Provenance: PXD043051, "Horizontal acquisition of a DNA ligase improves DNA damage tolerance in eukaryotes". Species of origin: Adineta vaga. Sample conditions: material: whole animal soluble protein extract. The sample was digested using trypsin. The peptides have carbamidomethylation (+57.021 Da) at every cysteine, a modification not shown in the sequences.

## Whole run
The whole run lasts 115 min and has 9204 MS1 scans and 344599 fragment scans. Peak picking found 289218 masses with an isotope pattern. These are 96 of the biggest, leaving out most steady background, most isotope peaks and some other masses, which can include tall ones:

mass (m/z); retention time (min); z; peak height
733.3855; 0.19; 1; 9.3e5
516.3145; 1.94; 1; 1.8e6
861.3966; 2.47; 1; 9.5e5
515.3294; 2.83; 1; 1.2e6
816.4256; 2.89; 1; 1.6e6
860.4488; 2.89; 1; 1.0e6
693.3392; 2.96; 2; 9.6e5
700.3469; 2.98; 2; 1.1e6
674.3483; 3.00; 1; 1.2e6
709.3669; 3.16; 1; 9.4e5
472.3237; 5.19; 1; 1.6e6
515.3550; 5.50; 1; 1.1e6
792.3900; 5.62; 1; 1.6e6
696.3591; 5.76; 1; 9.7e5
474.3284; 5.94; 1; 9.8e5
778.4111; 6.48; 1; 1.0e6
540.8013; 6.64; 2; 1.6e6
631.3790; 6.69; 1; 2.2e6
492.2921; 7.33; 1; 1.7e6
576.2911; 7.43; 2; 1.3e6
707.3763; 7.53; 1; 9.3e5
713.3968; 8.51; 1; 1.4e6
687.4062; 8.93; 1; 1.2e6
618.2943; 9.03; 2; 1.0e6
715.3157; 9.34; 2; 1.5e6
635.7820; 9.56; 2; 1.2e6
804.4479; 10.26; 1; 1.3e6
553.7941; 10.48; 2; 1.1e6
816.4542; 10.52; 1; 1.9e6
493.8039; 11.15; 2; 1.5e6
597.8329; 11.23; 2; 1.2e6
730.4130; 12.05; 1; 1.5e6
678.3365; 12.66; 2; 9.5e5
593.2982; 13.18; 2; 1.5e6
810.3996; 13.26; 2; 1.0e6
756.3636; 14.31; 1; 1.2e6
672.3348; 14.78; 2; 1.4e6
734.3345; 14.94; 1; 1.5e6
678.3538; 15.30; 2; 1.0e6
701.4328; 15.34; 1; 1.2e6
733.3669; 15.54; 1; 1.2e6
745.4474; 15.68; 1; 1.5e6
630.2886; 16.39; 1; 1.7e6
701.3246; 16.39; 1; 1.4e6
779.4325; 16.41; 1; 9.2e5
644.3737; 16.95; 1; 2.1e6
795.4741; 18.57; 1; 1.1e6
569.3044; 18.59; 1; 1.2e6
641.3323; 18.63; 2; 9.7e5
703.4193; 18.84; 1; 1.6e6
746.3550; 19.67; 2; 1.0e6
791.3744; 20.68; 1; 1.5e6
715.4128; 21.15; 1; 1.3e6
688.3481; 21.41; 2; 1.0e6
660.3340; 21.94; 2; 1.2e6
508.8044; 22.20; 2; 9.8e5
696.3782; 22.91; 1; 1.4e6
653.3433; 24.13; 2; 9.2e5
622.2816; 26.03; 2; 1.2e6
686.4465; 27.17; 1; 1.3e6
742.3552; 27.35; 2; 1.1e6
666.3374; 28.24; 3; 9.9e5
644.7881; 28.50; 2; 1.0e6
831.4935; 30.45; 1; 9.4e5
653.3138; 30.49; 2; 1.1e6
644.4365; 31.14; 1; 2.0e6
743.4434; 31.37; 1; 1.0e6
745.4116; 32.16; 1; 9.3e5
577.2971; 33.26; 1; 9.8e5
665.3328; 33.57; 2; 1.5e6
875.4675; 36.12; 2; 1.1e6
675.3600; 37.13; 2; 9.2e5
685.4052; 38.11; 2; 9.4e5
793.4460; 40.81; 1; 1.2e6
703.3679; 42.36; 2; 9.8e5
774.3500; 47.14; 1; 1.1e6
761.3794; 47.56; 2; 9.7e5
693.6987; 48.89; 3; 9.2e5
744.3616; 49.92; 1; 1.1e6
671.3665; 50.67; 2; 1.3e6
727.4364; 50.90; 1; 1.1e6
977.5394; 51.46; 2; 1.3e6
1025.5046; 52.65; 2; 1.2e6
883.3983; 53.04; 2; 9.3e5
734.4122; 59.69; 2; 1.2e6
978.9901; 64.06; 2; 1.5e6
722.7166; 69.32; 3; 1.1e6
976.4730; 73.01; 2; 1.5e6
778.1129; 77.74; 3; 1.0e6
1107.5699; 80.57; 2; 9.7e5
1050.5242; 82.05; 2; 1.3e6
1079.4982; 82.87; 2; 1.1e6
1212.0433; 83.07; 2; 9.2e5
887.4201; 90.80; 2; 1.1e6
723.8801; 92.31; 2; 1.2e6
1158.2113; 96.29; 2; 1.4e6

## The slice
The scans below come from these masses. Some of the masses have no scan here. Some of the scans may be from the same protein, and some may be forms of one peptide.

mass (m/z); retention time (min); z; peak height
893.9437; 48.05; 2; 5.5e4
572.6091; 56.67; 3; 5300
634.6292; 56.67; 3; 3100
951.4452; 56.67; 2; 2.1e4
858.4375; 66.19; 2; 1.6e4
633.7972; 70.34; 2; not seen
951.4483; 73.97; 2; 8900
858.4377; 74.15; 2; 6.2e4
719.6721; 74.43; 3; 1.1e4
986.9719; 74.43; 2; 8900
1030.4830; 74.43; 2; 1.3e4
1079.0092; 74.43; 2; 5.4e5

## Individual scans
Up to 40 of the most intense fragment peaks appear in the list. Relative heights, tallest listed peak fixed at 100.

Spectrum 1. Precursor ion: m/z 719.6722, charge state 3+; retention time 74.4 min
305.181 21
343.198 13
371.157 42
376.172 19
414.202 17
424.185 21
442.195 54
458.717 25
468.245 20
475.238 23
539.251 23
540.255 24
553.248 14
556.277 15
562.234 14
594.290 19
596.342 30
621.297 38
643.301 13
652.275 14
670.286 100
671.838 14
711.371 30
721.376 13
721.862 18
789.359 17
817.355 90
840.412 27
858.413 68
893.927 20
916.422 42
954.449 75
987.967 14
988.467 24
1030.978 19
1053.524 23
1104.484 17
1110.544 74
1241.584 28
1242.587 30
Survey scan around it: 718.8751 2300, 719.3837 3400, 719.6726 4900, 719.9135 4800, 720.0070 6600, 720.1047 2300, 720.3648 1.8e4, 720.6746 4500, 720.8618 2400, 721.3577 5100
Peptide call: PSADAPMFVMGVNEDKYTGK (firm)
Source protein: Glyceraldehyde-3-phosphate dehydrogenase (EDS130_LOCUS20354, A0A814G483, Adineta ricciae)
Peak annotations: b7 (670.286); b8 (817.355); y8 (954.449); y10 (1110.544); y15 2+ (858.413); b5 (442.195); b4 (371.157); b9 (916.422); y11 2+ (621.297); y11 M+1 (1242.587); y5 (596.342); y6 (711.371); y11 (1241.584); y7 (840.412); y9 (1053.524); internal PMFV (475.238); b6 (539.251); b5-H2O (424.185); y3 (305.181); y16 2+ (893.927); y4 (468.245); internal PMF (376.172); a8 (789.359); a5 (414.202); b11 (1104.484); b7-H2O (652.275)

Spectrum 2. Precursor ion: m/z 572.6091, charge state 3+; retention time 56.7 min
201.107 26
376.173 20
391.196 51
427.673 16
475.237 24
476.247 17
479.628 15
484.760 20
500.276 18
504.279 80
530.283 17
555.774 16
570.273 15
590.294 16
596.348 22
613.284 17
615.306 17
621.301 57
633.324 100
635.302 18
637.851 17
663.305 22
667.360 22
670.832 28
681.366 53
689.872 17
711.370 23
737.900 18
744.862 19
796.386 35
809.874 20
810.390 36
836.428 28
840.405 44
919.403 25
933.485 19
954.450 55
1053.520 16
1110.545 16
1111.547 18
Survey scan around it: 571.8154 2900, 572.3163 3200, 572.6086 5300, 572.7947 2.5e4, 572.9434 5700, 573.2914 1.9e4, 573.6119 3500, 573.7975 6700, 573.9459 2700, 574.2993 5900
Against scan 1, the neutral mass is about 441.19 Da lighter. The peaks in common include scan 1's y5, y6, y7, y8, y9, y10 and y11 2+. Shifted by that mass: that scan's b8 to 376.173 (b3 here), b9 to 475.237 (b4 here), b11 to 663.305 (b6 here).
Peptide call: PMFVMGVNEDKYTGK (firm)
Source protein: Glyceraldehyde-3-phosphate dehydrogenase (EDS130_LOCUS20354, A0A814G483, Adineta ricciae)
Peak annotations: y11 2+ (621.301); y8 (954.450); y7 (840.405); y12 2+ (670.832); a2 (201.107); b4 (475.237); y6 (711.370); b6 (663.305); y5 (596.348); y14 2+ (809.874); b3 (376.173); y10 M+1 (1111.547); a6 (635.302); y9 (1053.520); y10 2+ (555.774); y10 (1110.545)

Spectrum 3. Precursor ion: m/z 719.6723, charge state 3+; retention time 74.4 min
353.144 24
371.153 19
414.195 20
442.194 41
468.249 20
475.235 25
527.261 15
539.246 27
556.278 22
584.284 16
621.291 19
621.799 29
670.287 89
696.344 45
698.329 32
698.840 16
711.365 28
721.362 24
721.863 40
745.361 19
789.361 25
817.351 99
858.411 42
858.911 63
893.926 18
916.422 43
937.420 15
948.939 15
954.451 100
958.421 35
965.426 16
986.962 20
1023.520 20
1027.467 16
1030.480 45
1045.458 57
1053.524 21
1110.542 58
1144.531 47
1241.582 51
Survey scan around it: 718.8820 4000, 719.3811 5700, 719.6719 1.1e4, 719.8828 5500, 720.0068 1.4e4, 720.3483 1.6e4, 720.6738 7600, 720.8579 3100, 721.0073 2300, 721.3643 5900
The same precursor as scan 1 and at about the same time. The peaks in common include that scan's y6, y8, y9, y10, y11, y11 2+, y15 2+ and y16 2+.
Peptide call: PSADAPMFVMGVNEDKYTGK (firm)
Source protein: Glyceraldehyde-3-phosphate dehydrogenase (EDS130_LOCUS20354, A0A814G483, Adineta ricciae)
Peak annotations: y8 (954.451); b8 (817.351); b7 (670.287); y15 2+ M+1 (858.911); y10 (1110.542); y11 (1241.582); y19 2+ (1030.480); b9 (916.422); y15 2+ (858.411); b5 (442.194); y11 2+ M+1 (621.799); y6 (711.365); b6 (539.246); internal PMFV (475.235); a8 (789.361); b4-H2O (353.144); y9 (1053.524); a5 (414.195); y18 2+ (986.962); y4 (468.249); y11 2+ (621.291); b4 (371.153); y16 2+ (893.926); y9 2+ (527.261); y8-NH3 (937.420)

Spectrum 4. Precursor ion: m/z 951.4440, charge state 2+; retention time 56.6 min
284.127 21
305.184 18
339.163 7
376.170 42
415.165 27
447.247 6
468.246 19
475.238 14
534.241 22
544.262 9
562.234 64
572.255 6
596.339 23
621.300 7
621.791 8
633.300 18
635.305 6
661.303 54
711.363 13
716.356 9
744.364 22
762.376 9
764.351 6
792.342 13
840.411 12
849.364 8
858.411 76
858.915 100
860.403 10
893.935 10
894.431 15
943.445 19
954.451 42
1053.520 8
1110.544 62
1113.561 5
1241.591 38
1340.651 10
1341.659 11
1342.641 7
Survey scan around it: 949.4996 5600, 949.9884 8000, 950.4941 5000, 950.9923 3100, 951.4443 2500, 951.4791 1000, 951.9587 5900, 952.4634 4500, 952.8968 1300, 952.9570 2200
Against scan 2, the neutral mass is about 186.07 Da heavier. The two peak together, so the shorter may have broken off the longer in the ion source. Recurring here: scan 2's y5, y6, y7, y8, y9, y10 and y11 2+. Shifted by that mass: that scan's b3 to 562.234 (b5 here), b4 to 661.303 (b6 here), b6 to 849.364 (b8 here).
Peptide call: DAPMFVMGVNEDKYTGK (firm)
Source protein: Glyceraldehyde-3-phosphate dehydrogenase (EDS130_LOCUS20354, A0A814G483, Adineta ricciae)
Peak annotations: y15 2+ M+1 (858.915); y15 2+ (858.411); b5 (562.234); y10 (1110.544); b6 (661.303); y8 (954.451); internal PMF (376.170); y11 (1241.591); b4 (415.165); y5 (596.339); y13 2+ (744.364); a5 (534.241); b3 (284.127); y4 (468.246); y3 (305.184); y16 2+ M+1 (894.431); internal PMFV (475.238); y6 (711.363); b7 (792.342); y7 (840.411); y12 M+1 (1341.659); y12 (1340.651); y16 2+ (893.935); b8 (849.364); y9 (1053.520); y11 2+ (621.300); a7 (764.351)

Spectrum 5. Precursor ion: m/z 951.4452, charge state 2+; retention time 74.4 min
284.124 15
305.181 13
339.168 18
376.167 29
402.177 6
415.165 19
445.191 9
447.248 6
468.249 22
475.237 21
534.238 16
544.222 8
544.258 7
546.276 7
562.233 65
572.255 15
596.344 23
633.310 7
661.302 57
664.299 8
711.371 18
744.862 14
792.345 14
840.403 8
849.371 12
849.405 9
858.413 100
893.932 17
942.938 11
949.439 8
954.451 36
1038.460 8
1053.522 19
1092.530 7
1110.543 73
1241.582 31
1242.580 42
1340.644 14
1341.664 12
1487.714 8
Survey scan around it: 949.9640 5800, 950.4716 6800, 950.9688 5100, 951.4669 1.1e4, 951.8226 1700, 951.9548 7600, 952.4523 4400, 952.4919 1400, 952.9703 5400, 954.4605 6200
The same precursor as scan 4, but 18 min later. Recurring here: that scan's y7, y8, y9, y10, y11, y12, y15 2+ and y16 2+.
Peptide call: DAPMFVMGVNEDKYTGK (firm)
Source protein: Glyceraldehyde-3-phosphate dehydrogenase (EDS130_LOCUS20354, A0A814G483, Adineta ricciae)
Peak annotations: y15 2+ (858.413); y10 (1110.543); b5 (562.233); b6 (661.302); y11 M+1 (1242.580); y8 (954.451); y11 (1241.582); internal PMF (376.167); y5 (596.344); y4 (468.249); internal PMFV (475.237); b4 (415.165); y9 (1053.522); y6 (711.371); y16 2+ (893.932); a5 (534.238); b3 (284.124); b7 (792.345); y12 (1340.644); y3 (305.181); b8 (849.371); precursor-NH3 2+ (942.938); y15-H2O 2+ (849.405); y7 (840.403); b5-H2O (544.222); y13 (1487.714); a6 (633.310); y10-H2O (1092.530)

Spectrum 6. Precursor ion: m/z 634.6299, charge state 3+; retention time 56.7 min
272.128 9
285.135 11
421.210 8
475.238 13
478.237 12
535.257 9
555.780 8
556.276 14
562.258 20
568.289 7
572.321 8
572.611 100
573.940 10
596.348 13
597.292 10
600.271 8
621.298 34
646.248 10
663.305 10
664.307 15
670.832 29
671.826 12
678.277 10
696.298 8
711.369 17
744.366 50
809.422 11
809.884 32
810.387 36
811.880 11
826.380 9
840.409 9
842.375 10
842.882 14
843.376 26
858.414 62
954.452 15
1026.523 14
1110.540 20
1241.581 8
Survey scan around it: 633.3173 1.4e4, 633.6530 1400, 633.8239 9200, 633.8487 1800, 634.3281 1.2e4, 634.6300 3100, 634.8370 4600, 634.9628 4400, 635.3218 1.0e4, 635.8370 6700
Same neutral mass as scan 4, at another charge and at about the same time. The peaks in common include that scan's y6, y7, y8, y10, y11, y11 2+, y13 2+ and y15 2+.
Peptide call: DAPMFVMGVNEDKYTGK (firm)
Source protein: Glyceraldehyde-3-phosphate dehydrogenase (EDS130_LOCUS20354, A0A814G483, Adineta ricciae)
Peak annotations: y15 3+ (572.611); y15 2+ (858.414); y13 2+ (744.366); y14 2+ M+1 (810.387); y11 2+ (621.298); y14 2+ (809.884); y12 2+ (670.832); y10 (1110.540); y6 (711.369); y8 (954.452); y5 (596.348); internal PMFV (475.238); internal PMFVMG (663.305); y7 (840.409); y11 (1241.581); y10 2+ (555.780)

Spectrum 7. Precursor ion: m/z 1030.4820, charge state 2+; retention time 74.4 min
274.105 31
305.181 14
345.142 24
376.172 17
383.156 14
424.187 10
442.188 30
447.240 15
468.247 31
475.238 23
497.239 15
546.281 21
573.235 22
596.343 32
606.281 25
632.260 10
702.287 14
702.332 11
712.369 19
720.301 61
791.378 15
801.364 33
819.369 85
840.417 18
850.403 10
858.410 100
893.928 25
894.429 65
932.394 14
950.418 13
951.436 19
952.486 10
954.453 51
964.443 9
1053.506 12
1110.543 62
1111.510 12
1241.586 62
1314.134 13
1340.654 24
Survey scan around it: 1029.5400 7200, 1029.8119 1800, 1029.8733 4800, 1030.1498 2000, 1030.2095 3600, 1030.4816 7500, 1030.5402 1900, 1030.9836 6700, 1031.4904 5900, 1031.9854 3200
Against scan 1, the neutral mass is about 97.05 Da lighter. The two peak together, so the shorter may have broken off the longer in the ion source. The peaks in common include that scan's y5, y7, y8, y9, y10, y11, y15 2+ and y16 2+. Shifted by that mass: scan 1's b4 to 274.105 (b3 here), b5 to 345.142 (b4 here), b7 to 573.235 (b6 here), b8 to 720.301 (b7 here), b9 to 819.369 (b8 here).
Peptide call: SADAPMFVMGVNEDKYTGK (firm)
Source protein: Glyceraldehyde-3-phosphate dehydrogenase (EDS130_LOCUS20354, A0A814G483, Adineta ricciae)
Peak annotations: y15 2+ (858.410); b8 (819.369); y10 (1110.543); y11 (1241.586); b7 (720.301); y8 (954.453); b8-H2O (801.364); y5 (596.343); y4 (468.247); b3 (274.105); b5 (442.188); internal PMFVM (606.281); y16 2+ (893.928); b4 (345.142); y12 (1340.654); internal PMFV (475.238); b6 (573.235); y17 2+ (951.436); y7 (840.417); internal PMF (376.172); a8 (791.378); b9-H2O (932.394); b7-H2O (702.287); y3 (305.181); b9 (950.418); y9 (1053.506); b5-H2O (424.187)

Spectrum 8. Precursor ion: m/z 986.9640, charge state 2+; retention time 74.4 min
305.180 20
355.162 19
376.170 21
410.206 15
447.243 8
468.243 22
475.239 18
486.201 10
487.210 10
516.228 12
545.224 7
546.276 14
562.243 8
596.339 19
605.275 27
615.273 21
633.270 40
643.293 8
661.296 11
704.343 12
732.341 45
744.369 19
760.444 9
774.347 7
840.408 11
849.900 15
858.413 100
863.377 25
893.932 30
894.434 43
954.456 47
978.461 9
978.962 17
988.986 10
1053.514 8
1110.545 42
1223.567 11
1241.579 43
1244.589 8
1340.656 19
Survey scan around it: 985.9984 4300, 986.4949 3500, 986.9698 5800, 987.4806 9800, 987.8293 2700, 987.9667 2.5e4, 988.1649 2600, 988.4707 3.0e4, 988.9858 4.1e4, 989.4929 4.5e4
Relative to scan 5, this peptide measures about 71.04 Da heavier. The peaks in common include scan 5's y7, y8, y9, y10, y11, y12, y15 2+ and y16 2+. Moved by the same mass: scan 5's b3 to 355.162 (b4 here), b4 to 486.201 (b5 here), b5 to 633.270 (b6 here), b6 to 732.341 (b7 here), b7 to 863.377 (b8 here).
Peptide call: ADAPMFVMGVNEDKYTGK (firm)
Source protein: Glyceraldehyde-3-phosphate dehydrogenase (EDS130_LOCUS20354, A0A814G483, Adineta ricciae)
Peak annotations: y15 2+ (858.413); y8 (954.456); b7 (732.341); y16 2+ M+1 (894.434); y11 (1241.579); y10 (1110.545); b6 (633.270); y16 2+ (893.932); a6 (605.275); b8 (863.377); y4 (468.243); internal PMF (376.170); y3 (305.180); b4 (355.162); y12 (1340.656); y5 (596.339); y13 2+ (744.369); internal PMFV (475.239); precursor-NH3 2+ M+1 (978.962); y15-NH3 2+ (849.900); a7 (704.343); y11-H2O (1223.567); y7 (840.408); b5 (486.201); precursor-NH3 2+ (978.461); y9 (1053.514)

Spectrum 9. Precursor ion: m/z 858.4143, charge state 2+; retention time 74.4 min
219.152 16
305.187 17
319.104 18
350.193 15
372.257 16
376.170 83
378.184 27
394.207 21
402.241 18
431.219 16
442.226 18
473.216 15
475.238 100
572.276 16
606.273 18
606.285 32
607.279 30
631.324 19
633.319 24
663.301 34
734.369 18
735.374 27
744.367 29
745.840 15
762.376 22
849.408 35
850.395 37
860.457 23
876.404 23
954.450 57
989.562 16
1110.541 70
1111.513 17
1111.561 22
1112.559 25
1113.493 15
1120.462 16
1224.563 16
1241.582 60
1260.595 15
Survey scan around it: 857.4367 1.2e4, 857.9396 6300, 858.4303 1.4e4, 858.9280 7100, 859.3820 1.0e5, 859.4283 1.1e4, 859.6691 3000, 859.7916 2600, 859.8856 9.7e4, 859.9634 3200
Same neutral mass as scan 2, at another charge, but 18 min later. The peaks in common include scan 2's b3, b4, b6, y8 and y10.
Peptide call: PMFVMGVNEDKYTGK (firm)
Source protein: Glyceraldehyde-3-phosphate dehydrogenase (EDS130_LOCUS20354, A0A814G483, Adineta ricciae)
Peak annotations: b4 (475.238); b3 (376.170); y10 (1110.541); y11 (1241.582); y8 (954.450); precursor-H2O 2+ (849.408); b6 (663.301); y13 2+ (744.367); internal MFV (378.184); b8 (876.404); b7 (762.376); b5 (606.273); a7 (734.369); y3 (305.187); b10 (1120.462); y11-NH3 (1224.563)

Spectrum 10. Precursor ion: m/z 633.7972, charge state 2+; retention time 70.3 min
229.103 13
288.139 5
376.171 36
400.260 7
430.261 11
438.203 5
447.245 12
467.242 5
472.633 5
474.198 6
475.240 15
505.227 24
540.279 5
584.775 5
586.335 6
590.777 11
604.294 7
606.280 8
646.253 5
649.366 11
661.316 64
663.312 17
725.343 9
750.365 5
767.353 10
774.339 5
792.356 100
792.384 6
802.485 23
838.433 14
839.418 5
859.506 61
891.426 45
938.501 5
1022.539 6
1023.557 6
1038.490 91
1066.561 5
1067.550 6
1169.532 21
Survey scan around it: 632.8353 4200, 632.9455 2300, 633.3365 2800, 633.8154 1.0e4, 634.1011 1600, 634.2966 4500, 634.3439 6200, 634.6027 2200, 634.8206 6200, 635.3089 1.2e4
Compared with scan 2, the neutral mass is about 449.23 Da lighter. The peaks in common include scan 2's b3, b4 and b6. Shifted by that mass: that scan's y8 to 505.227 (y4 here), y9 to 604.294 (y5 here), y10 to 661.316 (y6 here).
Peptide call: PMFVMGVNEDK (firm)
Source protein: Glyceraldehyde-3-phosphate dehydrogenase (EDS130_LOCUS20354, A0A814G483, Adineta ricciae)
Peak annotations: y7 (792.356); y9 (1038.490); y6 (661.316); y8 (891.426); b3 (376.171); y4 (505.227); y10 (1169.532); b6 (663.312); b4 (475.240); b2 (229.103); a4 (447.245); b5 (606.280); y5 (604.294); y7-H2O (774.339); internal VMG (288.139)

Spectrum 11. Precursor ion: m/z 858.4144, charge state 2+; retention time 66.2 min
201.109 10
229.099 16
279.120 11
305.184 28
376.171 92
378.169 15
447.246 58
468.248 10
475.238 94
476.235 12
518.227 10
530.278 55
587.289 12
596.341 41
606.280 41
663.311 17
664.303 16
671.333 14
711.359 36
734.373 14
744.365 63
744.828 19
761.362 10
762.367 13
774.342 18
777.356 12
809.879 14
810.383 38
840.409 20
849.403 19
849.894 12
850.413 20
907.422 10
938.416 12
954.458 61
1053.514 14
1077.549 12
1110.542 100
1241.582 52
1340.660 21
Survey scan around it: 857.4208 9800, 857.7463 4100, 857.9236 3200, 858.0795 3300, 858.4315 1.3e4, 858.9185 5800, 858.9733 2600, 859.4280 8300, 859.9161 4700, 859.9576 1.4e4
The same precursor as scan 9, but 8 min earlier. The peaks in common include that scan's b5, b6, b7, y3, y8, y10, y11 and y13 2+.
Peptide call: PMFVMGVNEDKYTGK (firm)
Source protein: Glyceraldehyde-3-phosphate dehydrogenase (EDS130_LOCUS20354, A0A814G483, Adineta ricciae)
Peak annotations: y10 (1110.542); b4 (475.238); b3 (376.171); y13 2+ (744.365); y8 (954.458); a4 (447.246); y11 (1241.582); y5 (596.341); b5 (606.280); y6 (711.359); y3 (305.184); y12 (1340.660); y7 (840.409); precursor-H2O 2+ (849.403); b6 (663.311); b2 (229.099); a7 (734.373); y14 2+ (809.879); y9 (1053.514); b7 (762.367); precursor-NH3 2+ (849.894); y4 (468.248); a2 (201.109)

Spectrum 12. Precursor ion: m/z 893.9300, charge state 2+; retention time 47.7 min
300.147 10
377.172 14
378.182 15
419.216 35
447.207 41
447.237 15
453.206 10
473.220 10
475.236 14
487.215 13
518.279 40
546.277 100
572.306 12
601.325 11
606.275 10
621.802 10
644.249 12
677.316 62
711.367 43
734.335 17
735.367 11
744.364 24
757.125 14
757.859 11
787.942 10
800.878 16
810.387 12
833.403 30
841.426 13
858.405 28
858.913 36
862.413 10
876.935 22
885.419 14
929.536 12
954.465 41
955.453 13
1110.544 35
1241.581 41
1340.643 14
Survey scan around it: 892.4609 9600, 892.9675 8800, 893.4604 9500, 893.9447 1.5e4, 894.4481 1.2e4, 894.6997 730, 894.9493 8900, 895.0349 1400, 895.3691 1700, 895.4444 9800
Relative to scan 11, this peptide measures about 71.03 Da heavier. Recurring here: that scan's y6, y8, y10, y11, y12 and y13 2+. Moved by the same mass: that scan's b3 to 447.207 (b4 here), b4 to 546.277 (b5 here), b5 to 677.316 (b6 here), b6 to 734.335 (b7 here), b7 to 833.403 (b8 here).
Peptide call: APMFVMGVNEDKYTGK (firm)
Source protein: Glyceraldehyde-3-phosphate dehydrogenase (EDS130_LOCUS20354, A0A814G483, Adineta ricciae)
Peak annotations: b5 (546.277); b6 (677.316); y6 (711.367); y11 (1241.581); y8 (954.465); b4 (447.207); a5 (518.279); y15 2+ M+1 (858.913); y10 (1110.544); b8 (833.403); y15 2+ (858.405); y13 2+ (744.364); b7 (734.335); y14-H2O 2+ (800.878); internal MFV (378.182); y12 (1340.643); precursor-NH3 2+ (885.419); internal PMFV (475.236); internal NEDK (487.215); y13-H2O 2+ (735.367); internal PMFVM (606.275)

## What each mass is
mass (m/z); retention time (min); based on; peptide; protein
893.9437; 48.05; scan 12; APMFVMGVNEDKYTGK; Glyceraldehyde-3-phosphate dehydrogenase (A0A814G483)
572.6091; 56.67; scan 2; PMFVMGVNEDKYTGK; Glyceraldehyde-3-phosphate dehydrogenase (A0A814G483)
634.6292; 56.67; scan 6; DAPMFVMGVNEDKYTGK; Glyceraldehyde-3-phosphate dehydrogenase (A0A814G483)
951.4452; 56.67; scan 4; DAPMFVMGVNEDKYTGK; Glyceraldehyde-3-phosphate dehydrogenase (A0A814G483)
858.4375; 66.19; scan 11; PMFVMGVNEDKYTGK; Glyceraldehyde-3-phosphate dehydrogenase (A0A814G483)
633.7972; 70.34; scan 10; PMFVMGVNEDK; Glyceraldehyde-3-phosphate dehydrogenase (A0A814G483)
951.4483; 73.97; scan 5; DAPMFVMGVNEDKYTGK; Glyceraldehyde-3-phosphate dehydrogenase (A0A814G483)
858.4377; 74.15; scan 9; PMFVMGVNEDKYTGK; Glyceraldehyde-3-phosphate dehydrogenase (A0A814G483)
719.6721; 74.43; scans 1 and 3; PSADAPMFVMGVNEDKYTGK; Glyceraldehyde-3-phosphate dehydrogenase (A0A814G483)
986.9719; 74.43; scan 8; ADAPMFVMGVNEDKYTGK; Glyceraldehyde-3-phosphate dehydrogenase (A0A814G483)
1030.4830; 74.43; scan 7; SADAPMFVMGVNEDKYTGK; Glyceraldehyde-3-phosphate dehydrogenase (A0A814G483)
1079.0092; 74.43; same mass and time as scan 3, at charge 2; PSADAPMFVMGVNEDKYTGK; Glyceraldehyde-3-phosphate dehydrogenase (A0A814G483)

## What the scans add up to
- Scans 1, 2, 3, 4, 5, 6, 7, 8, 9, 10, 11 and 12: 7 peptides of Glyceraldehyde-3-phosphate dehydrogenase (EDS130_LOCUS20354, A0A814G483, Adineta ricciae). These scans cover residues 125-144 of its 339 residues.